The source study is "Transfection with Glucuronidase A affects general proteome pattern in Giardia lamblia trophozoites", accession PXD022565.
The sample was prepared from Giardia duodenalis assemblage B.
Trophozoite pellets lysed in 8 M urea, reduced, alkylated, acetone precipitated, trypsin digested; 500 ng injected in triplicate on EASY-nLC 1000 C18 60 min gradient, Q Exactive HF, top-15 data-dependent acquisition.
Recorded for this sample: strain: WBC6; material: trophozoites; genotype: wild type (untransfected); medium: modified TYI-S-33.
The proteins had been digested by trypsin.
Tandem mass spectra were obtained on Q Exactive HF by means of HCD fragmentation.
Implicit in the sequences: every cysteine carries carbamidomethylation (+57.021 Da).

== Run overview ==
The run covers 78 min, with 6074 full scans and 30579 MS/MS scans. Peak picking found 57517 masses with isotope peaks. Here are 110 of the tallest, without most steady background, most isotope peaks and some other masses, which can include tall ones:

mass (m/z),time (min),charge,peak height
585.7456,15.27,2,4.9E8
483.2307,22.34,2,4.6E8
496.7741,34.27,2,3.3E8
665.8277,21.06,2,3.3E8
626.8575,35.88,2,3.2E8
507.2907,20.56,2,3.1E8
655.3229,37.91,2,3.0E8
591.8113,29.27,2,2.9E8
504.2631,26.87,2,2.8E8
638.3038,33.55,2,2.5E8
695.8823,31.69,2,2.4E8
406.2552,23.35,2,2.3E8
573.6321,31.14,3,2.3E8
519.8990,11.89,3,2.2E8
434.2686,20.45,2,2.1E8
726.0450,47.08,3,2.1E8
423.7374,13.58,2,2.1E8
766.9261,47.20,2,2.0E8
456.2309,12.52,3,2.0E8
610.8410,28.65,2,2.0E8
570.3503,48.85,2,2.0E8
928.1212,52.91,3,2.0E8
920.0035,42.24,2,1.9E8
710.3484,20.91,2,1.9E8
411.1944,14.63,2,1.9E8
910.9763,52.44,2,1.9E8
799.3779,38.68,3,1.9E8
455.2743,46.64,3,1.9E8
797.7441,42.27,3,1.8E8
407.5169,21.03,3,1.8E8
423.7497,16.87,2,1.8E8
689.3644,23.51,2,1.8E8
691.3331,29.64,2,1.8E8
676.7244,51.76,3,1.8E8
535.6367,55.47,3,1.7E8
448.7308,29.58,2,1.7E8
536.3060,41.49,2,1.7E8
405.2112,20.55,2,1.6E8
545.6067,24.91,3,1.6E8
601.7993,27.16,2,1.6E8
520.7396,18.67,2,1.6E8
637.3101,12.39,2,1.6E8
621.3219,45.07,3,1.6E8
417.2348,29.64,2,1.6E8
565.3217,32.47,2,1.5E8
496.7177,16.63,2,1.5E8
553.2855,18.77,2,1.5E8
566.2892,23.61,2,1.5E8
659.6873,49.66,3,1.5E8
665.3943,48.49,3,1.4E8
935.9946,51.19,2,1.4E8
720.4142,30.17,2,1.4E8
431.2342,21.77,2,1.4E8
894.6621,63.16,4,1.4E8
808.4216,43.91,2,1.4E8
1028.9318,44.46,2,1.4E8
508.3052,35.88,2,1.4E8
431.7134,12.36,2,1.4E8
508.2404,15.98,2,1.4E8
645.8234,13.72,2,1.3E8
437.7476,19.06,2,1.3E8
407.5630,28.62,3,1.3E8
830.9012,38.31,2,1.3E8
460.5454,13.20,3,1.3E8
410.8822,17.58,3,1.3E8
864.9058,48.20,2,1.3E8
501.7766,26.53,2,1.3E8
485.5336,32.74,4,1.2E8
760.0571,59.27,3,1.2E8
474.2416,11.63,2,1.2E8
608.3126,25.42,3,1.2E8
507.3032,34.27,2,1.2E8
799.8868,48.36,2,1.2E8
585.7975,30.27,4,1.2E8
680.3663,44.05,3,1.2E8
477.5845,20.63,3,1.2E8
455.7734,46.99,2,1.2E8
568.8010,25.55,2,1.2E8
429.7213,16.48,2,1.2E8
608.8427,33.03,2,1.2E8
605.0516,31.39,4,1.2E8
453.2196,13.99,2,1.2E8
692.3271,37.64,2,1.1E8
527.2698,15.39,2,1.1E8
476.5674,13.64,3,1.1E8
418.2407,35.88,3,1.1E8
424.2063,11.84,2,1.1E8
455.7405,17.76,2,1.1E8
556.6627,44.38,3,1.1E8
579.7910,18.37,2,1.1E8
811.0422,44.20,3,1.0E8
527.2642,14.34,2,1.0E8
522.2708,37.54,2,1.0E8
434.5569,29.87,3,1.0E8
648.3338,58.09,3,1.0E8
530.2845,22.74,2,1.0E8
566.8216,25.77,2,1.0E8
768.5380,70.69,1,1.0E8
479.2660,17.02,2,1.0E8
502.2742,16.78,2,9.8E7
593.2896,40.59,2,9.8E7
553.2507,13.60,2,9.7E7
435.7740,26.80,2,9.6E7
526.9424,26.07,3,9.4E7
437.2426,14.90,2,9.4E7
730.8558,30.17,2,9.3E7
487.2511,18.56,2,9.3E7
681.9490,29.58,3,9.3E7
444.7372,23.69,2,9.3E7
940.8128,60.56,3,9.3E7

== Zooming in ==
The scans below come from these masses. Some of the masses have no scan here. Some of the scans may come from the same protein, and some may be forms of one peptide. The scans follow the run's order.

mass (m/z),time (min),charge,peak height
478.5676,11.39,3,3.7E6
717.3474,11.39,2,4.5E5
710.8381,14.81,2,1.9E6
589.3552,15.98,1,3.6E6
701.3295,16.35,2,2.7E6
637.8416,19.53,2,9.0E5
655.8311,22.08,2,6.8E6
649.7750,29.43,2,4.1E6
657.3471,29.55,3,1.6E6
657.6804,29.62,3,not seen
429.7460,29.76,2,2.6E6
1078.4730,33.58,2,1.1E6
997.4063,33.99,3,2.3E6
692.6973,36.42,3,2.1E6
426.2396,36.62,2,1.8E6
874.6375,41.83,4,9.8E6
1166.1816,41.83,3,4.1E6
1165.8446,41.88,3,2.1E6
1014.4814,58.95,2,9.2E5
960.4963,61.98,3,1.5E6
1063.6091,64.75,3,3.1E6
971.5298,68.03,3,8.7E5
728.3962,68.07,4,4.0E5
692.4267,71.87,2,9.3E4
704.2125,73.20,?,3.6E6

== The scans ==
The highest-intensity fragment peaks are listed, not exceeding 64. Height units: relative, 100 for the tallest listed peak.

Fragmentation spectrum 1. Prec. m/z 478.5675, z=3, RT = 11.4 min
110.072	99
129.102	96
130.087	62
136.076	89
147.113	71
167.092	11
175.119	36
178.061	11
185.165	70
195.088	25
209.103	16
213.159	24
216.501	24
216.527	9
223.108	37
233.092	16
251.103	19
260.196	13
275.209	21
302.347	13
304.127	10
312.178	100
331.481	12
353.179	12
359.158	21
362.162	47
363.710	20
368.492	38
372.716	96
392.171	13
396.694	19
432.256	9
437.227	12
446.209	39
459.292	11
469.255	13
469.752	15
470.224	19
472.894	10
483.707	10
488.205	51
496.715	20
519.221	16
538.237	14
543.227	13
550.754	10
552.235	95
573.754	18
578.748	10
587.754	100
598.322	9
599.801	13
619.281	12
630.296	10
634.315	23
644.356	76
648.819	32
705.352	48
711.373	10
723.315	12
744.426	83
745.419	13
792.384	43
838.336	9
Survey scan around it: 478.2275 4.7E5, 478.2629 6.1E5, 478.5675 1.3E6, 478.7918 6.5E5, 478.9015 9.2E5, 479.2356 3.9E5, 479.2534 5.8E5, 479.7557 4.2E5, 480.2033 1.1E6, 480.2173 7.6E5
Fragment ions: y1 at 147.113 | y2 at 260.196 | y4 at 459.292 | y6 at 711.373 | y11(2+) at 648.819 | b2 at 209.103 | b6 at 723.315 | b6(2+) at 362.162 | b8(2+) at 488.205 | b9(2+) at 552.235 | b10(2+) at 587.754 | y1-H2O at 129.102 | y1-NH3 at 130.087 | b9-H2O(2+) at 543.227 | b10-H2O(2+) at 578.748 | precursor-NH3(3+) at 472.894 | REDH internal at 538.237 | immonium H at 110.072
Candidate: HANREDHDQAIK (99%)

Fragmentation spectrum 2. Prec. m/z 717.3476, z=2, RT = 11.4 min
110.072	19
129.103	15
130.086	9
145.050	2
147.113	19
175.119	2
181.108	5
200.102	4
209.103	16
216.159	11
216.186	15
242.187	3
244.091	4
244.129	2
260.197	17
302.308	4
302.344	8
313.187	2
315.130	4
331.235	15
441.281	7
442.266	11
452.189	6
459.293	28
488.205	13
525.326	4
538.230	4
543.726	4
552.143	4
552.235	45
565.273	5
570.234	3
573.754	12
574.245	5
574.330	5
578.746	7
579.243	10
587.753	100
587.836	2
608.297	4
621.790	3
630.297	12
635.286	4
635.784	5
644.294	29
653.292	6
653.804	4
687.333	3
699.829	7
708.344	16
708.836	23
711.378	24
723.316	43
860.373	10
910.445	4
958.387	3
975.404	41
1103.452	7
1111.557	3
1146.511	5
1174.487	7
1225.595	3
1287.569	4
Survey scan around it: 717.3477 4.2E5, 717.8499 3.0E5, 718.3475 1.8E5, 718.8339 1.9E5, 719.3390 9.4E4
The same neutral mass as scan 1, at another charge and at about the same time. The peaks in common include scan 1's b6, b8(2+), b9(2+), b10(2+), y1, y2, y4 and y6.
Fragment ions: y1 at 147.113 | y2 at 260.197 | y3 at 331.235 | y4 at 459.293 | y6 at 711.378 | y9 at 1111.557 | y10 at 1225.595 | b2 at 209.103 | b5 at 608.297 | b6 at 723.316 | b7 at 860.373 | b8 at 975.404 | b8(2+) at 488.205 | b9 at 1103.452 | b9(2+) at 552.235 | b10 at 1174.487 | b10(2+) at 587.753 | b11 at 1287.569 | b11(2+) at 644.294 | y1-H2O at 129.103 | y1-NH3 at 130.086 | y2-H2O at 242.187 | y4-H2O at 441.281 | y4-NH3 at 442.266 | b8-NH3 at 958.387 | b9-NH3(2+) at 543.726 | b10-H2O(2+) at 578.746 | b10-NH3(2+) at 579.243 | b11-H2O(2+) at 635.286 | b11-NH3(2+) at 635.784 | a2 at 181.108 | a10 at 1146.511 | precursor-H2O(2+) at 708.344 | precursor-NH3(2+) at 708.836 | QA internal at 200.102 | DQ internal at 244.091 | QAI internal at 313.187 | DQA internal at 315.130 | HDQA internal at 452.189 | immonium H at 110.072
Candidate: HANREDHDQAIK (99%)

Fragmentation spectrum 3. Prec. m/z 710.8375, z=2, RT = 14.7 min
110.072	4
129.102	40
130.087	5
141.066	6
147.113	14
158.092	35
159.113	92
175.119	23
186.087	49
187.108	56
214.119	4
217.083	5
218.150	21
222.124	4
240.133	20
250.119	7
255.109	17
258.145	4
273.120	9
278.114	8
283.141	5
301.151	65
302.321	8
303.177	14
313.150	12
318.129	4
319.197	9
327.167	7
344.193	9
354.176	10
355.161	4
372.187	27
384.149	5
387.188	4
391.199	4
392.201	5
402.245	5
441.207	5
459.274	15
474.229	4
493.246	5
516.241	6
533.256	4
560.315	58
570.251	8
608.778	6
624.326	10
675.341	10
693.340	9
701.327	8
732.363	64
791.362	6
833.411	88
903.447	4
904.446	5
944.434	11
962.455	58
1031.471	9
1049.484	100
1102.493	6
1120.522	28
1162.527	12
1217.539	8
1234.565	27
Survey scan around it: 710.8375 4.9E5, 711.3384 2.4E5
Fragment ions: y1 at 175.119 | y2 at 303.177 | y3 at 402.245 | y5 at 560.315 | y6 at 675.341 | y7 at 732.363 | y8 at 833.411 | y9 at 962.455 | y10 at 1049.484 | y11 at 1120.522 | y12 at 1234.565 | b2 at 187.108 | b3 at 301.151 | b4 at 372.187 | y1-NH3 at 158.092 | y9-H2O at 944.434 | y10-H2O at 1031.471 | y10-H2O(2+) at 516.241 | y12-NH3 at 1217.539 | y12-H2O(2+) at 608.778 | b3-H2O at 283.141 | b4-H2O at 354.176 | b4-NH3 at 355.161 | b5-H2O at 441.207 | b6-H2O at 570.251 | a2 at 159.113 | a4 at 344.193 | NA internal at 186.087 | VN internal at 214.119 | SE internal at 217.083 | TGV-H2O internal at 240.133 | NAS-H2O internal at 255.109 | TGV internal at 258.145 | NAS internal at 273.120 | SET internal at 318.129
Candidate: SVNASETGDTGVQR (99%)

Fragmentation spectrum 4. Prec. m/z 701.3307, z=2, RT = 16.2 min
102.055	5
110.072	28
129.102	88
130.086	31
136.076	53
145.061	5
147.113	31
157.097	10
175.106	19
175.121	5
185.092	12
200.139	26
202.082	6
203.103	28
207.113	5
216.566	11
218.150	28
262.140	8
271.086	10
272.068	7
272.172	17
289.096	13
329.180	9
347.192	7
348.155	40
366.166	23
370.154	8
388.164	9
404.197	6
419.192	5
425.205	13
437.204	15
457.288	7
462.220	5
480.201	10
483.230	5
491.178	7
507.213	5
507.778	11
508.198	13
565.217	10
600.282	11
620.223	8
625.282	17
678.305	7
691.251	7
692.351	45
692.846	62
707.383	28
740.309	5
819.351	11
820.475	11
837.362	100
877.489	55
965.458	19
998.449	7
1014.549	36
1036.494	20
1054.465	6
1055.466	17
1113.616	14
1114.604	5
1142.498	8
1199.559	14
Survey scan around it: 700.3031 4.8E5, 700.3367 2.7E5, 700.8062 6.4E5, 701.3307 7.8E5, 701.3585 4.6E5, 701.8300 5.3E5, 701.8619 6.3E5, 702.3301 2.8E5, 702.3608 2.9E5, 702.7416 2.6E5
Fragment ions: y1 at 147.113 | y2 at 218.150 | y3 at 347.192 | y4 at 462.220 | y5 at 625.282 | y6 at 740.309 | y7 at 837.362 | y8 at 965.458 | y8(2+) at 483.230 | y9 at 1036.494 | y10 at 1199.559 | y10(2+) at 600.282 | b2 at 203.103 | b3 at 366.166 | b4 at 437.204 | b9 at 1055.466 | y1-H2O at 129.102 | y1-NH3 at 130.086 | y2-H2O at 200.139 | y3-H2O at 329.180 | y7-H2O at 819.351 | b2-H2O at 185.092 | b3-H2O at 348.155 | a2 at 175.106 | PDYD internal at 491.178 | PDYDE internal at 620.223 | immonium E at 102.055 | immonium Y at 136.076
Candidate: TTYAKPDYDEAK (99%)
Probably mixed in: QCVHGISYGKPR, 2+, precursor 701.36. Ions: y1 at 175.121 | y2 at 272.172 | b2 at 289.096 | b3 at 388.164 | y4 at 457.288 | y6 at 707.383 | y8 at 877.489 | y9 at 1014.549 | y10 at 1113.616

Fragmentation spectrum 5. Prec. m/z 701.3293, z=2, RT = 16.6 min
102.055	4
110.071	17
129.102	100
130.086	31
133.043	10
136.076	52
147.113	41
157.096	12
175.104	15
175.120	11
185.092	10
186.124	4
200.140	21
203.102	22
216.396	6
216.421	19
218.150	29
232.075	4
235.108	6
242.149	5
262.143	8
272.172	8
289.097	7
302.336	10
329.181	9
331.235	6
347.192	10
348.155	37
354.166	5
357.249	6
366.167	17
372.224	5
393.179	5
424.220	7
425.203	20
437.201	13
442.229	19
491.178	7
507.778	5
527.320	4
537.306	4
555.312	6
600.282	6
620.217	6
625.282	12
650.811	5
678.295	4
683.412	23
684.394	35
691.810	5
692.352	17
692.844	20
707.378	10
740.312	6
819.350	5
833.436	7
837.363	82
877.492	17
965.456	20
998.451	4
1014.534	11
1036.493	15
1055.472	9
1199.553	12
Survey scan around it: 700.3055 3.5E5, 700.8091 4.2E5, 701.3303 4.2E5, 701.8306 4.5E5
Same precursor as scan 4 and at about the same time. Shared peaks include scan 4's y3, y5, y6, y7, y8, y9, y10 and y10(2+).
Fragment ions: y1 at 147.113 | y2 at 218.150 | y3 at 347.192 | y5 at 625.282 | y6 at 740.312 | y7 at 837.363 | y8 at 965.456 | y9 at 1036.493 | y10 at 1199.553 | y10(2+) at 600.282 | y11(2+) at 650.811 | b2 at 203.102 | b3 at 366.167 | b4 at 437.201 | b9 at 1055.472 | y1-H2O at 129.102 | y1-NH3 at 130.086 | y2-H2O at 200.140 | y3-H2O at 329.181 | y7-H2O at 819.350 | b2-H2O at 185.092 | b3-H2O at 348.155 | YA internal at 235.108 | PDYD internal at 491.178 | PDYDE internal at 620.217 | immonium E at 102.055 | immonium Y at 136.076
Candidate: TTYAKPDYDEAK (99%)

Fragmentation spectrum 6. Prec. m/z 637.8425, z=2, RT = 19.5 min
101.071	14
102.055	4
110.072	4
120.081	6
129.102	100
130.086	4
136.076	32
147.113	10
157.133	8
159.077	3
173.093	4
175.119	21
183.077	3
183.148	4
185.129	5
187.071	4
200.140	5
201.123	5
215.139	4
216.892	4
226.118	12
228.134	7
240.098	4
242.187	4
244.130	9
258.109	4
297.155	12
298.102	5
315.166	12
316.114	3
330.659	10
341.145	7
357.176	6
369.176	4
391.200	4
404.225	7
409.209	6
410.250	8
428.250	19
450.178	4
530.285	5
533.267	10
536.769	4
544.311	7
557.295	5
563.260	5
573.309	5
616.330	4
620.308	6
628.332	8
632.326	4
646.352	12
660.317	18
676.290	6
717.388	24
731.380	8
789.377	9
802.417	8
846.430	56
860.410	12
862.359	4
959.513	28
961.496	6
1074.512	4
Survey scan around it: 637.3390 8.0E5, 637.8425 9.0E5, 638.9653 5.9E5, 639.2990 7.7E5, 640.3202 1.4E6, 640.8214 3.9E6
Fragment ions: y1 at 175.119 | y3 at 404.225 | y4 at 533.267 | y5 at 646.352 | y6 at 717.388 | y7 at 846.430 | y8 at 959.513 | y9(2+) at 544.311 | b2 at 187.071 | b3 at 315.166 | b4 at 428.250 | b5 at 557.295 | b6 at 628.332 | b3-H2O at 297.155 | a2 at 159.077 | immonium Q at 101.071 | immonium E at 102.055
Candidate: ADKIEAIETQR selected as M+1 (99%)

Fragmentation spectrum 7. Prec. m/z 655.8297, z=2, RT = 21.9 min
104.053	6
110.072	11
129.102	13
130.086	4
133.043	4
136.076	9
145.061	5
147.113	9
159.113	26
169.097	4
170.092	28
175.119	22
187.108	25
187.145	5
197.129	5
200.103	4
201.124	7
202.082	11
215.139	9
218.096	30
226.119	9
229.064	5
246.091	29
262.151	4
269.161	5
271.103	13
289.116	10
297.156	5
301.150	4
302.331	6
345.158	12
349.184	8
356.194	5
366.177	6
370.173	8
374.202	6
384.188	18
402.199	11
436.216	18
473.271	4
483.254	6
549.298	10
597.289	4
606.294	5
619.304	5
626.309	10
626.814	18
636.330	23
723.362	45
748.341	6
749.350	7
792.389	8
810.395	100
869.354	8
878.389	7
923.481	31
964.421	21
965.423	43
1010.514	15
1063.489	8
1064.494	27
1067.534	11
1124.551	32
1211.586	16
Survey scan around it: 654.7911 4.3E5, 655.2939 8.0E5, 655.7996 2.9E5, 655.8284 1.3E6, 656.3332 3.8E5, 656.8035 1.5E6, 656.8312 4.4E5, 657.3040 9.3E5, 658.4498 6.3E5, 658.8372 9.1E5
Fragment ions: y1 at 175.119 | y2 at 262.151 | y3 at 349.184 | y4 at 436.216 | y5 at 549.298 | y6 at 636.330 | y7 at 723.362 | y8 at 810.395 | y9 at 923.481 | y10 at 1010.514 | y11 at 1067.534 | y12 at 1124.551 | y13 at 1211.586 | y13(2+) at 606.294 | b2 at 187.108 | b4 at 301.150 | y6-NH3 at 619.304 | y8-H2O at 792.389 | y13-H2O(2+) at 597.289 | b2-H2O at 169.097 | b3-H2O at 226.119 | b5-H2O at 370.173 | b6-H2O at 483.254 | a2 at 159.113 | SG internal at 145.061 | SL internal at 201.124 | SGG internal at 202.082 | SGGS internal at 289.116
Candidate: VSGGSLSSSLSSSR (99%)

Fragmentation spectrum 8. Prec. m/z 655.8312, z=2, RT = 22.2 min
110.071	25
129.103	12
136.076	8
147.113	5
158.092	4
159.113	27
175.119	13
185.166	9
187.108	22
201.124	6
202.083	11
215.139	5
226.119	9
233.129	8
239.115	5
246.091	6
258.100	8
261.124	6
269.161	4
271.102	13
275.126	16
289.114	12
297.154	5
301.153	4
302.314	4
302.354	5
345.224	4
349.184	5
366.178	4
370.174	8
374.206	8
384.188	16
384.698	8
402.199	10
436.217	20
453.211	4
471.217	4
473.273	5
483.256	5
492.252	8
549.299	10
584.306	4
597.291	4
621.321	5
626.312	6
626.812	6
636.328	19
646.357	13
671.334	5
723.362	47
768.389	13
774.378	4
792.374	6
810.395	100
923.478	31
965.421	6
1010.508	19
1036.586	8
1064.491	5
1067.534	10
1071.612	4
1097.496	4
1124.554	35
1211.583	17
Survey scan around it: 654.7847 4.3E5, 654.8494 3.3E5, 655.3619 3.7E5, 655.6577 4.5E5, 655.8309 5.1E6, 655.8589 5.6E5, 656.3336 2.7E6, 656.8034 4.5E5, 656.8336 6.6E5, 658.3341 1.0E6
Same precursor as scan 7 and at about the same time. The peaks in common include that scan's y6, y7, y8, y9, y10, y11, y12 and y13.
Fragment ions: y1 at 175.119 | y3 at 349.184 | y4 at 436.217 | y5 at 549.299 | y6 at 636.328 | y7 at 723.362 | y8 at 810.395 | y9 at 923.478 | y10 at 1010.508 | y11 at 1067.534 | y12 at 1124.554 | y13 at 1211.583 | b2 at 187.108 | b4 at 301.153 | y1-NH3 at 158.092 | y13-H2O(2+) at 597.291 | b3-H2O at 226.119 | b5-H2O at 370.174 | b6-H2O at 483.256 | a2 at 159.113 | SL internal at 201.124 | SGG internal at 202.083 | SGGS internal at 289.114
Candidate: VSGGSLSSSLSSSR (99%)

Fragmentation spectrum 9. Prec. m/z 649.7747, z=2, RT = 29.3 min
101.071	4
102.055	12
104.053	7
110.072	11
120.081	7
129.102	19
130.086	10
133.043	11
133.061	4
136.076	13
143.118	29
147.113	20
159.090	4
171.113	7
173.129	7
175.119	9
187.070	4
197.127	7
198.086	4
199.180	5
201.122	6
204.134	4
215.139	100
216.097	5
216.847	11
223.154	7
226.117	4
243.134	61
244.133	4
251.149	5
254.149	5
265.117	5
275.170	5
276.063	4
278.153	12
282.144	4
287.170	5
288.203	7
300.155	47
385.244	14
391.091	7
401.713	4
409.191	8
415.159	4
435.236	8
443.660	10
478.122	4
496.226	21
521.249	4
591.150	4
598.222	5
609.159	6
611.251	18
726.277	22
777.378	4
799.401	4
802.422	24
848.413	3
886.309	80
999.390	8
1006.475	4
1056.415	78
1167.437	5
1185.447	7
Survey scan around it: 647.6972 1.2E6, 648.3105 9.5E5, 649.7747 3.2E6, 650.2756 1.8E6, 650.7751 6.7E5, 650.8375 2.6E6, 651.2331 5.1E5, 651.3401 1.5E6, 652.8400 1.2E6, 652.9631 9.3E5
Fragment ions: y1 at 147.113 | y2 at 278.153 | y3 at 409.191 | y4 at 496.226 | y5 at 611.251 | y6 at 726.277 | y7 at 886.309 | y7(2+) at 443.660 | y8 at 999.390 | y9 at 1056.415 | y10 at 1185.447 | b2 at 243.134 | b3 at 300.155 | y1-H2O at 129.102 | y1-NH3 at 130.086 | y10-H2O at 1167.437 | b3-H2O at 282.144 | a2 at 215.139 | GI-CO internal at 143.118 | GI internal at 171.113 | EG internal at 187.070 | CD internal at 276.063 | CDD internal at 391.091 | CDDS internal at 478.122 | immonium E at 102.055 | immonium M at 104.053 | immonium C(cam) at 133.043
Candidate: LEGICDDSMMK (99%)

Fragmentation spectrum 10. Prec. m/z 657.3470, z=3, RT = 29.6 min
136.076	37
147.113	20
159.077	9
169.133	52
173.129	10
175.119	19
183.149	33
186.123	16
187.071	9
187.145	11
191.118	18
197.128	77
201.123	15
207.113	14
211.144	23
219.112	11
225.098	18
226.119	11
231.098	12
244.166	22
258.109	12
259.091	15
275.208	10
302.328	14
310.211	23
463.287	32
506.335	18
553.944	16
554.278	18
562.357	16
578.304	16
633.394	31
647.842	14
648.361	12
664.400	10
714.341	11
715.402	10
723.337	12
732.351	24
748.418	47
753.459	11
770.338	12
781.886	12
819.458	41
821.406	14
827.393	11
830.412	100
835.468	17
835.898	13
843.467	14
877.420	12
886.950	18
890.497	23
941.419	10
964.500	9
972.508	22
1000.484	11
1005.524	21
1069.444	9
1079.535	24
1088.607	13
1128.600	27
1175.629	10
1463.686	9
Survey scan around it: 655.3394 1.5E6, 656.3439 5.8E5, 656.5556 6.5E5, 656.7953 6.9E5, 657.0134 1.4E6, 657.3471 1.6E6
Fragment ions: y1 at 147.113 | y2 at 275.208 | y4 at 463.287 | y5 at 562.357 | y6 at 633.394 | y7 at 748.418 | y8 at 819.458 | y9 at 890.497 | y10 at 1005.524 | y15 at 1463.686 | y15(2+) at 732.351 | y16(2+) at 781.886 | y17(2+) at 830.412 | y17(3+) at 553.944 | y18(2+) at 886.950 | b2 at 197.128 | b3 at 310.211 | b5 at 506.335 | b7 at 664.400 | b9 at 835.468 | b10 at 964.500 | b11 at 1079.535 | y15-H2O(2+) at 723.337 | y17-H2O(2+) at 821.406 | a2 at 169.133 | GT internal at 159.077 | PL-CO internal at 183.149 | DA internal at 187.071 | PL internal at 211.144 | DAA internal at 258.109 | y17(3+) iso1 at 554.278
Candidate: VPLPVGTGNEDAADAVSTKK selected as M+1 (99%)

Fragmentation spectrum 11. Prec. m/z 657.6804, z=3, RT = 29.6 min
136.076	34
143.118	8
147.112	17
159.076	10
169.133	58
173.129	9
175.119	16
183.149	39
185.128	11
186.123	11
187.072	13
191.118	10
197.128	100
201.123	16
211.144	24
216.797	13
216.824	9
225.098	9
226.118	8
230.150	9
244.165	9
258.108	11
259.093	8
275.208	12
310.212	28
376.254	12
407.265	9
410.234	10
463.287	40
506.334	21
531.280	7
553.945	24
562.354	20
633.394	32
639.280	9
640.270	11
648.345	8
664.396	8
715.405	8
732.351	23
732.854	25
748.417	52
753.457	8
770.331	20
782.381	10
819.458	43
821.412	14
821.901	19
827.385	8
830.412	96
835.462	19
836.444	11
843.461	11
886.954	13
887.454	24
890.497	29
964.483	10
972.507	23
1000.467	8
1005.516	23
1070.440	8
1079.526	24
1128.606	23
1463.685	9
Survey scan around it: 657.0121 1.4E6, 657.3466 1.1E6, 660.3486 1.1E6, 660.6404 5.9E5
Fragment ions: y1 at 147.112 | y2 at 275.208 | y3 at 376.254 | y4 at 463.287 | y5 at 562.354 | y6 at 633.394 | y7 at 748.417 | y8 at 819.458 | y8(2+) at 410.234 | y9 at 890.497 | y10 at 1005.516 | y15 at 1463.685 | y15(2+) at 732.351 | y17(2+) at 830.412 | y17(3+) at 553.945 | y18(2+) at 886.954 | b2 at 197.128 | b3 at 310.212 | b4 at 407.265 | b5 at 506.334 | b7 at 664.396 | b9 at 835.462 | b11 at 1079.526 | y17-H2O(2+) at 821.412 | y17-NH3(2+) at 821.901 | a2 at 169.133 | GT internal at 159.076 | PL-CO internal at 183.149 | DA internal at 187.072 | PL internal at 211.144 | TK internal at 230.150 | DAA internal at 258.108 | y15(2+) iso1 at 732.854 | y18(2+) iso1 at 887.454
Candidate: VPLPVGTGNEDAADAVSTKK selected as M+2 (99%)

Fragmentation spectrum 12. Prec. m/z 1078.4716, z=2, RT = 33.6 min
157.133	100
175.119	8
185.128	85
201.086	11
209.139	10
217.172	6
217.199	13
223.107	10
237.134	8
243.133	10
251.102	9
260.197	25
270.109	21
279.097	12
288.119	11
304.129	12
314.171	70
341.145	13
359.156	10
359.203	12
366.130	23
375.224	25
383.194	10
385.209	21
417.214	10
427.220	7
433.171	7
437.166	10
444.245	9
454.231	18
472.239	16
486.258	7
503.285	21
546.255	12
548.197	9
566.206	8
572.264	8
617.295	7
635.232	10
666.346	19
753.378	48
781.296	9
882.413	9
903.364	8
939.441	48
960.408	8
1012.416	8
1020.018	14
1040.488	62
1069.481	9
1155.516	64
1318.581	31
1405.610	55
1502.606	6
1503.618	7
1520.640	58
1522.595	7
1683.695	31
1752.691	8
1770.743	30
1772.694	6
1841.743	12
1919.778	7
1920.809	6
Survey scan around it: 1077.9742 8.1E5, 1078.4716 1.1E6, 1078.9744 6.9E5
Fragment ions: y2 at 260.197 | y3 at 375.224 | y4 at 503.285 | y5 at 666.346 | y6 at 753.378 | y7 at 882.413 | y8 at 939.441 | y9 at 1040.488 | y10 at 1155.516 | y11 at 1318.581 | y12 at 1405.610 | y13 at 1520.640 | y14 at 1683.695 | y15 at 1770.743 | b2 at 185.128 | b3 at 314.171 | b4 at 385.209 | b5 at 472.239 | y4-NH3 at 486.258 | y13-NH3 at 1503.618 | b5-H2O at 454.231 | b6-H2O at 617.295 | a2 at 157.133 | a5 at 444.245 | EA internal at 201.086 | SY-CO internal at 223.107 | IE internal at 243.133 | SY internal at 251.102 | EAS-H2O internal at 270.109 | YD internal at 279.097 | EAS internal at 288.119 | SYD internal at 366.130 | ASYD internal at 437.166
Candidate: AIEASYDSYDTGESYQDLK selected as M+1 (99%)

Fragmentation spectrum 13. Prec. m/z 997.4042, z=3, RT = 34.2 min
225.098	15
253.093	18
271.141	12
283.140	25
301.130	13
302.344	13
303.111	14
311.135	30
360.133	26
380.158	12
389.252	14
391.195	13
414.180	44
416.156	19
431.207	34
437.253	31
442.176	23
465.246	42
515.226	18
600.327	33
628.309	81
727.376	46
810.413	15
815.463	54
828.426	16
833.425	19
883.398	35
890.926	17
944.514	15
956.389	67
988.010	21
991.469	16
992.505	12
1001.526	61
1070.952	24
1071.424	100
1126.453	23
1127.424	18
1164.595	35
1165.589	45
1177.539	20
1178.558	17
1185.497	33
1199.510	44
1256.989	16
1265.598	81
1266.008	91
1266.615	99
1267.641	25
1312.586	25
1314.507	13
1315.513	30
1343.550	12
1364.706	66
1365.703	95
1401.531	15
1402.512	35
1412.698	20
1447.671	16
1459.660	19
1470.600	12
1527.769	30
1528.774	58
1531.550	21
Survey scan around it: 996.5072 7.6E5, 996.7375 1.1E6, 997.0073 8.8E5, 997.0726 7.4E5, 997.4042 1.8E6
Fragment ions: y3 at 391.195 | y8 at 956.389 | y9 at 1071.424 | y10 at 1199.510 | y11 at 1312.586 | y12 at 1459.660 | y17(2+) at 1070.952 | y19(2+) at 1185.497 | y22(2+) at 1343.550 | b3 at 303.111 | b4 at 360.133 | y18-NH3(2+) at 1126.453 | y20-NH3(2+) at 1256.989 | b5-NH3 at 442.176 | NGV internal at 271.141 | FLK internal at 389.252
Candidate: MGNGVCTQCEDNYFLKDGGCYQTDR selected as M+2 (85%)

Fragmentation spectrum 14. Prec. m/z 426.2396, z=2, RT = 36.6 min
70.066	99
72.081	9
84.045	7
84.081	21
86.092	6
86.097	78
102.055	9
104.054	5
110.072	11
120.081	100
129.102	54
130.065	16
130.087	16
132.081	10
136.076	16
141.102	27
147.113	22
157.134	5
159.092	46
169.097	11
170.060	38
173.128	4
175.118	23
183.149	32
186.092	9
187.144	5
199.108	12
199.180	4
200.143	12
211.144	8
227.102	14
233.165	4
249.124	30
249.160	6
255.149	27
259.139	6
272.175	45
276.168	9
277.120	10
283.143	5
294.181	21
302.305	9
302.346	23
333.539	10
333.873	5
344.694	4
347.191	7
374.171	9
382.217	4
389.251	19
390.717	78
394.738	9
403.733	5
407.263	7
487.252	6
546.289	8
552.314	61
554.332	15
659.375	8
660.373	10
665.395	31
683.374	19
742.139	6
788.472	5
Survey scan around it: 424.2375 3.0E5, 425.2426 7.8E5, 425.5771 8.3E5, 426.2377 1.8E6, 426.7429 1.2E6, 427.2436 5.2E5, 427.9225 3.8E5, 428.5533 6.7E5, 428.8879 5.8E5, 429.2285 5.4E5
Fragment ions: y1 at 147.113 | y2 at 294.181 | y3 at 407.263 | y4 at 554.332 | y5 at 683.374 | y6(2+) at 390.717 | b2 at 169.097 | y1-H2O at 129.102 | y1-NH3 at 130.087 | y2-H2O at 276.168 | y3-H2O at 389.251 | a2 at 141.102 | immonium P at 70.066 | immonium E-H2O at 84.045 | immonium K-NH3 at 84.081 | immonium L/I at 86.097 | immonium E at 102.055 | immonium F at 120.081
Candidate: APEFLFK (90%)
Probably mixed in: FEPIKIEIER, 3+, precursor 425.24. Ions: y1 at 175.118 | b2 at 277.120 | b3 at 374.171 | b4 at 487.252 | y4 at 546.289 | y5 at 659.375

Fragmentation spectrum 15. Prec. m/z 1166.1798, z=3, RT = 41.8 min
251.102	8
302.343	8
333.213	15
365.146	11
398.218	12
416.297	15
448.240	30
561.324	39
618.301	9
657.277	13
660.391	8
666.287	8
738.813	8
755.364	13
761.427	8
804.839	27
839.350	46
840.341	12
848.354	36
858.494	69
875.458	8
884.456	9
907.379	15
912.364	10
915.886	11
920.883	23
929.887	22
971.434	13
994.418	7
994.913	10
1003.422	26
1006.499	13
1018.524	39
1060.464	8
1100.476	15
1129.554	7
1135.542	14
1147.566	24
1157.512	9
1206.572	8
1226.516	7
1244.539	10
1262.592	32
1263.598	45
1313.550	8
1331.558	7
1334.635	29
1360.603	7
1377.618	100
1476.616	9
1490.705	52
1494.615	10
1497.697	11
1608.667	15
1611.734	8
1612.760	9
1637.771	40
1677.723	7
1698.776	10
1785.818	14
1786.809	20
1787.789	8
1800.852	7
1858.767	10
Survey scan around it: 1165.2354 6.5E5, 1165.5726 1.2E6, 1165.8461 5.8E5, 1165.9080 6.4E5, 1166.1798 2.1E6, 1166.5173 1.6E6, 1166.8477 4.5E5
Fragment ions: y3 at 333.213 | y4 at 448.240 | y5 at 561.324 | y6 at 660.391 | y8 at 858.494 | y9 at 1018.524 | y10 at 1147.566 | y11 at 1262.592 | y12 at 1377.618 | y13 at 1490.705 | y14 at 1637.771 | y15 at 1800.852 | b3 at 398.218 | b5 at 618.301 | b6 at 755.364 | b8 at 971.434 | b9 at 1100.476 | b10 at 1157.512 | b11 at 1244.539 | b12 at 1331.558 | b12(2+) at 666.287 | b13 at 1494.615 | b14 at 1608.667 | b14(2+) at 804.839 | b15(2+) at 848.354 | b16 at 1858.767 | b16(2+) at 929.887 | b17(2+) at 1003.422 | y10-H2O at 1129.554 | y12-NH3 at 1360.603 | b11-H2O at 1226.516 | b12-H2O at 1313.550 | b12-H2O(2+) at 657.277 | b13-H2O at 1476.616 | b13-H2O(2+) at 738.813 | b15-H2O(2+) at 839.350 | b16-H2O(2+) at 920.883 | b17-H2O(2+) at 994.418 | b17-NH3(2+) at 994.913 | SY internal at 251.102 | SYN internal at 365.146 | y11 iso1 at 1263.598
Candidate: IFHGYHTDEGSSYNSYFIDDECPTVIDSVK selected as M+1 (99%)

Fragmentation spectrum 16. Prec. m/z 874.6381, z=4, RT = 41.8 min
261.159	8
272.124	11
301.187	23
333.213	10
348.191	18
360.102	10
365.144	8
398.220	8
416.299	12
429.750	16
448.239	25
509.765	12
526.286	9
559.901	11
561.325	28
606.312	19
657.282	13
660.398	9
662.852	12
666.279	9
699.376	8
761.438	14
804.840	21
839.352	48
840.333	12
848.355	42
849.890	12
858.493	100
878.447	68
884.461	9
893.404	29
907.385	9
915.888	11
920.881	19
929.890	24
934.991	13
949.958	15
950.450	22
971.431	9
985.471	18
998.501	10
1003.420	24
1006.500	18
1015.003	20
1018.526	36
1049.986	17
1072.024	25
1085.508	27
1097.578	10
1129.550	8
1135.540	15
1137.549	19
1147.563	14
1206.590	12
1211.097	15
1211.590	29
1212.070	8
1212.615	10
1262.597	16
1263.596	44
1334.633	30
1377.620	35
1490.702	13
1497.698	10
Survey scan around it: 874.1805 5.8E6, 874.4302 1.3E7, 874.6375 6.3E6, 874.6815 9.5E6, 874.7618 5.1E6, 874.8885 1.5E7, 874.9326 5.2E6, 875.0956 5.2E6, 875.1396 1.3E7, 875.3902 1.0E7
Fragment ions: y3 at 333.213 | y4 at 448.239 | y5 at 561.325 | y6 at 660.398 | y7 at 761.438 | y8 at 858.493 | y8(2+) at 429.750 | y9 at 1018.526 | y9(2+) at 509.765 | y10 at 1147.563 | y11 at 1262.597 | y12 at 1377.620 | y13 at 1490.702 | b2 at 261.159 | b3 at 398.220 | b8 at 971.431 | b12(2+) at 666.279 | b14(2+) at 804.840 | b15(2+) at 848.355 | b16(2+) at 929.890 | b17(2+) at 1003.420 | y10-H2O at 1129.550 | b12-H2O(2+) at 657.282 | b15-H2O(2+) at 839.352 | b16-H2O(2+) at 920.881 | DDE internal at 360.102 | SYN internal at 365.144 | PTVID internal at 526.286
Candidate: IFHGYHTDEGSSYNSYFIDDECPTVIDSVK (99%)

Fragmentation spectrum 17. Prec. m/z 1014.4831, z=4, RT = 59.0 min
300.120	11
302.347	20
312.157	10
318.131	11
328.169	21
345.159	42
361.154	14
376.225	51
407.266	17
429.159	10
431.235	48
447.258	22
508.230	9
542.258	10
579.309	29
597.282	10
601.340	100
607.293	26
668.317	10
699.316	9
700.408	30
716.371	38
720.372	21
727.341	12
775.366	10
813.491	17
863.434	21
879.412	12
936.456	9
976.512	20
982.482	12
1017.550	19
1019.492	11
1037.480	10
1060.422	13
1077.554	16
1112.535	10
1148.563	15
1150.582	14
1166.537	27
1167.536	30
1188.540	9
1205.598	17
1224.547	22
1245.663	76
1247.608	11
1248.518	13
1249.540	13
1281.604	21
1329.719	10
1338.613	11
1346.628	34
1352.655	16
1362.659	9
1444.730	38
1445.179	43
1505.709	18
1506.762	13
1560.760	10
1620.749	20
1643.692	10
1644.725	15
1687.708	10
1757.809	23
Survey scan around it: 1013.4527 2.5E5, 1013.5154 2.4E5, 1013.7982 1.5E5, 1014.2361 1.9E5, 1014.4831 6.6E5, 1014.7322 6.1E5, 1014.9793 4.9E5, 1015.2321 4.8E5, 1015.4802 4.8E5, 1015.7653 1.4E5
Fragment ions: y3 at 407.266 | y5 at 579.309 | y6 at 716.371 | y7 at 863.434 | y8 at 976.512 | y9 at 1077.554 | y11 at 1245.663 | y13 at 1505.709 | y14 at 1620.749 | y15 at 1757.809 | y15(2+) at 879.412 | y20(2+) at 1167.536 | y21(2+) at 1224.547 | y23(2+) at 1346.628 | b3 at 376.225 | b4 at 447.258 | b5 at 607.293 | b6 at 720.372 | b8 at 936.456 | b9 at 1037.480 | b10 at 1166.537 | b12 at 1362.659 | b9-H2O at 1019.492 | PVM internal at 328.169 | LAC internal at 345.159 | CLS internal at 361.154
Candidate: YVLACLSETEPVMLNGDYQLHDMEPATLFHGDFLK selected as M+1 (75%) / YVLACLSETEPVMLN[Deamidated]GDYQLHDMEPATLFHGDFLK (20%)

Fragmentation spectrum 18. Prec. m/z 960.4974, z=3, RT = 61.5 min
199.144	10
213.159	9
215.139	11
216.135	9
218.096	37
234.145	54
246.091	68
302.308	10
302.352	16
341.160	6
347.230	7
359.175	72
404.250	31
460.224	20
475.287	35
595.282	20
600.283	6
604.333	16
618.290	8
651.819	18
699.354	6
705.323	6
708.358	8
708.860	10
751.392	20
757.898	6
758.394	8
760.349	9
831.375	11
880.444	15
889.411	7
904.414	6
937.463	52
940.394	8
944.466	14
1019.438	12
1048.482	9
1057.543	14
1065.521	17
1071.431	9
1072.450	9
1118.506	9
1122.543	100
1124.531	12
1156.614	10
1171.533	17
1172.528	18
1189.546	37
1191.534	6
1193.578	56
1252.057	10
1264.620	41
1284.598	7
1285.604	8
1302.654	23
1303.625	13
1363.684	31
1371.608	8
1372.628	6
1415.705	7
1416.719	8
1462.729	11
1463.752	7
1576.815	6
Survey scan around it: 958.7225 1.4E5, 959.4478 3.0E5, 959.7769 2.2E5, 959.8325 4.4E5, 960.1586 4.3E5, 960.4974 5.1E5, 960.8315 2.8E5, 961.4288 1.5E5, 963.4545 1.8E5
Fragment ions: no assignments
Candidate: no peptide assigned
A peptide near this m/z would explain some peaks: NMITGTSQADVAILVVAAGQGEFEAGISK, 3+, precursor 959.83. Ions: y2 at 234.145 | b2 at 246.091 | y3 at 347.230 | b3 at 359.175 | y4 at 404.250 | b4 at 460.224 | y5 at 475.287 | y6 at 604.333 | b6 at 618.290 | b7 at 705.323 | y8 at 880.444 | b9 at 904.414 | y9 at 937.463 | y10 at 1065.521 | y11 at 1122.543 | b12 at 1189.546 | y12 at 1193.578 | y13 at 1264.620 | y14 at 1363.684

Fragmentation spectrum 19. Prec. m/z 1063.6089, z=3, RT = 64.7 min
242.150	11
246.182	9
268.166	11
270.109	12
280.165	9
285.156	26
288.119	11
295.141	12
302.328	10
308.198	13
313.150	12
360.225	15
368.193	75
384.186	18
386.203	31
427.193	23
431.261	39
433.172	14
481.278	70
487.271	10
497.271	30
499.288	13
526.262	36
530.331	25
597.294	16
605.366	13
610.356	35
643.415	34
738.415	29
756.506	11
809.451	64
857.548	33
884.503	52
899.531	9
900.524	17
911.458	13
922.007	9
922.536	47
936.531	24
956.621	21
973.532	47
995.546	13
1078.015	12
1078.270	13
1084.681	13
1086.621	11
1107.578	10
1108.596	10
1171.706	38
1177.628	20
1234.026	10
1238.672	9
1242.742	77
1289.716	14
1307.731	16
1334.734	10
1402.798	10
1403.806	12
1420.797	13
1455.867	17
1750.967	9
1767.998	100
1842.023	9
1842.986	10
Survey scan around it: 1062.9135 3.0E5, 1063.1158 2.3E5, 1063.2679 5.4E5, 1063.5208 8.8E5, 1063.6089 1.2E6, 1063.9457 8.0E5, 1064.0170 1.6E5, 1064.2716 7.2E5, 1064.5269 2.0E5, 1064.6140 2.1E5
Fragment ions: y2 at 246.182 | y3 at 360.225 | y4 at 431.261 | y5 at 530.331 | y6 at 643.415 | y7 at 756.506 | y8 at 857.548 | y9 at 956.621 | y10 at 1084.681 | y11 at 1171.706 | y12 at 1242.742 | y14 at 1455.867 | y17 at 1767.998 | y17(2+) at 884.503 | b3 at 285.156 | b4 at 386.203 | b5 at 499.288 | b10 at 995.546 | b13 at 1307.731 | y17-NH3 at 1750.967 | b4-H2O at 368.193 | b5-H2O at 481.278 | b13-H2O at 1289.716 | b14-H2O at 1402.798 | b14-NH3 at 1403.806 | QI internal at 242.150 | PSQ-H2O internal at 295.141 | PSQ internal at 313.150 | PASQ internal at 384.186 | PSQN internal at 427.193 | PASQI internal at 497.271 | PSQNV internal at 526.262 | PASQII internal at 610.356
Candidate: NVATIPASQIIQAIPSQNVASQVTILVANVK selected as M+1 (99%)

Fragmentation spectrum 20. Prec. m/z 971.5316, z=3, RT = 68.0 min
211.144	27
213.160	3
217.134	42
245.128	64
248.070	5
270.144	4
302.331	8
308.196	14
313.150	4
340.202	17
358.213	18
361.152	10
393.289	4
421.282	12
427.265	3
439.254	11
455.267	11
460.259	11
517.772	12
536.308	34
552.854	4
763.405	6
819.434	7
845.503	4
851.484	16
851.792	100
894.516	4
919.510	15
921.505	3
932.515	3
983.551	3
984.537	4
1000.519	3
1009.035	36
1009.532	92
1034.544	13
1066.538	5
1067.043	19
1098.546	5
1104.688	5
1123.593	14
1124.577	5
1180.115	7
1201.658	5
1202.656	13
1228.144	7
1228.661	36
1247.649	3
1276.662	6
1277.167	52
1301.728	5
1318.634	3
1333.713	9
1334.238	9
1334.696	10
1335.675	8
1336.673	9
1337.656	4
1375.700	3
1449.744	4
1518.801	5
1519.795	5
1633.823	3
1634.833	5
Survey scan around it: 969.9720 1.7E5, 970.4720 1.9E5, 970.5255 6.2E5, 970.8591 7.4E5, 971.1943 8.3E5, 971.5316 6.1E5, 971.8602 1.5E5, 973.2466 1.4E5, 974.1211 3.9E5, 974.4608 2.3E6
Fragment ions: y6 at 763.405 | y7 at 919.510 | y7(2+) at 460.259 | y8 at 1034.544 | y8(2+) at 517.772 | y17(2+) at 1009.532 | y18(2+) at 1067.043 | y19(2+) at 1123.593 | y21(2+) at 1228.661 | y22(2+) at 1277.167 | y23(2+) at 1333.713 | b2 at 245.128 | b3 at 358.213 | b4 at 455.267 | b21(2+) at 1180.115 | y17-H2O(2+) at 1000.519 | b3-H2O at 340.202 | b22-NH3(2+) at 1228.144 | a2 at 217.134 | PL internal at 211.144 | LV internal at 213.160 | PLP internal at 308.196 | LPPL internal at 421.282 | PLID internal at 439.254 | PPLID internal at 536.308
Candidate: FPLPPLIDPLVSLMQ[Deamidated]VDDRPNLTYR selected as M+2 (90%)

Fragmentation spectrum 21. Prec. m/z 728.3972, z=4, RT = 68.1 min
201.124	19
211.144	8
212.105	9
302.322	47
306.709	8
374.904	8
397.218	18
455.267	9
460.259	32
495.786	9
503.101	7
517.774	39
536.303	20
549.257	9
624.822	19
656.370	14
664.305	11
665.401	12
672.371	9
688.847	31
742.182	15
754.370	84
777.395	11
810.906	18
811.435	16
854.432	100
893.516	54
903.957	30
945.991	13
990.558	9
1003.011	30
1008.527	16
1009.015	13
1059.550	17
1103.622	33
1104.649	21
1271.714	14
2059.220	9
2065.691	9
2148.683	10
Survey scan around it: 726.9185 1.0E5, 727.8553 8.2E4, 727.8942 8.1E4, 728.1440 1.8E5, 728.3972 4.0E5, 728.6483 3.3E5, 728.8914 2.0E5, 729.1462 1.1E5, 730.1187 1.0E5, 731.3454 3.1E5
Fragment ions: y7(2+) at 460.259 | y8(2+) at 517.774 | y10(2+) at 624.822 | y11(2+) at 688.847 | y12(2+) at 754.370 | y13(2+) at 810.906 | y14(2+) at 854.432 | y15(2+) at 903.957 | y17(2+) at 1009.015 | b4 at 455.267 | b6 at 665.401 | b8 at 893.516 | b9 at 990.558 | SL internal at 201.124 | PL internal at 211.144 | PN internal at 212.105 | PPLID internal at 536.303
Candidate: FPLPPLIDPLVSLMQVDDRPNLTYR selected as M+1 (98%)

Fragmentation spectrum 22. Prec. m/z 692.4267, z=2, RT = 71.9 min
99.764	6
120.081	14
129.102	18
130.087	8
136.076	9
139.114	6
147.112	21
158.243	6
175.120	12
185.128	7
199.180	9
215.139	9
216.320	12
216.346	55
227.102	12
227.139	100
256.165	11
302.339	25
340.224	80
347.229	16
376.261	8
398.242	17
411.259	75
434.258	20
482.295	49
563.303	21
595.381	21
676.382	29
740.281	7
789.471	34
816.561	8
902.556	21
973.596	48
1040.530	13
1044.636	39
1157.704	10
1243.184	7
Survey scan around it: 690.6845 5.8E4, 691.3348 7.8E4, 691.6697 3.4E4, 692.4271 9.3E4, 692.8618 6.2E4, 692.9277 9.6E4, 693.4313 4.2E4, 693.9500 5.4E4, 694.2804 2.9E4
Fragment ions: y1 at 147.112 | y3 at 347.229 | y4 at 434.258 | y5 at 563.303 | y6 at 676.382 | y7 at 789.471 | y8 at 902.556 | y9 at 973.596 | y10 at 1044.636 | y11 at 1157.704 | b2 at 227.139 | b3 at 340.224 | b4 at 411.259 | b5 at 482.295 | b6 at 595.381 | y1-H2O at 129.102 | y1-NH3 at 130.087 | LA internal at 185.128 | LAA internal at 256.165
Candidate: [Acetyl]-ALLAAILLESSLK (99%)

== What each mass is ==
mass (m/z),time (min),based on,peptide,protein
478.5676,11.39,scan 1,HANREDHDQAIK,-
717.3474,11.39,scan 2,HANREDHDQAIK,-
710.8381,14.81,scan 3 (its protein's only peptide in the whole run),SVNASETGDTGVQR,26S protease regulatory subunit 7 (A0A132NUM2) (rests on one peptide)
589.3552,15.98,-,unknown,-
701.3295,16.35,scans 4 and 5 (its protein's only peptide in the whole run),TTYAKPDYDEAK,Uncharacterized protein (A0A132NWI0) (rests on one peptide)
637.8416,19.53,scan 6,ADKIEAIETQR selected as M+1,-
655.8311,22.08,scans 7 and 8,VSGGSLSSSLSSSR,-
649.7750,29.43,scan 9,LEGICDDSMMK,-
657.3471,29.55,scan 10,VPLPVGTGNEDAADAVSTKK selected as M+1,-
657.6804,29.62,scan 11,VPLPVGTGNEDAADAVSTKK selected as M+2,-
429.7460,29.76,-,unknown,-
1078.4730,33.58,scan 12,AIEASYDSYDTGESYQDLK selected as M+1,-
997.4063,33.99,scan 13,MGNGVCTQCEDNYFLKDGGCYQTDR selected as M+2,-
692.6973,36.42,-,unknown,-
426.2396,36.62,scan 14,APEFLFK,-
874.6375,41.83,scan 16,IFHGYHTDEGSSYNSYFIDDECPTVIDSVK,-
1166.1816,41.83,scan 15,IFHGYHTDEGSSYNSYFIDDECPTVIDSVK selected as M+1,-
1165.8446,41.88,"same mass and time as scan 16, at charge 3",IFHGYHTDEGSSYNSYFIDDECPTVIDSVK,-
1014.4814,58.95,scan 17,YVLACLSETEPVMLNGDYQLHDMEPATLFHGDFLK selected as M+1 (uncertain),-
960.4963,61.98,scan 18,unknown,-
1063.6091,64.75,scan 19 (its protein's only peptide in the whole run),NVATIPASQIIQAIPSQNVASQVTILVANVK selected as M+1,Uncharacterized protein (A0A132NWI0) (rests on one peptide)
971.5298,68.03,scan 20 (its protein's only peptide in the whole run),FPLPPLIDPLVSLMQ[Deamidated]VDDRPNLTYR selected as M+2,26S protease regulatory subunit 7 (A0A132NUM2) (rests on one peptide)
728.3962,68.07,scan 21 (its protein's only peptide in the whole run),FPLPPLIDPLVSLMQVDDRPNLTYR selected as M+1,26S protease regulatory subunit 7 (A0A132NUM2) (rests on one peptide)
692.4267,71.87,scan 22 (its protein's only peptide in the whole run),[Acetyl]-ALLAAILLESSLK,Cysteine protease/ papain family (A0A132NPY7) (rests on one peptide)
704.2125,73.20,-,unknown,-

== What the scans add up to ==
- Scans 3, 20 and 21: 2 peptides of 26S protease regulatory subunit 7 (QR46_2234, A0A132NUM2). These scans cover residues 225-249 and 359-372 of its 510 residues.
- Scans 4, 5 and 19: 2 peptides of Uncharacterized protein (QR46_1553, A0A132NWI0). These scans cover residues 25-36 and 75-105 of its 151 residues.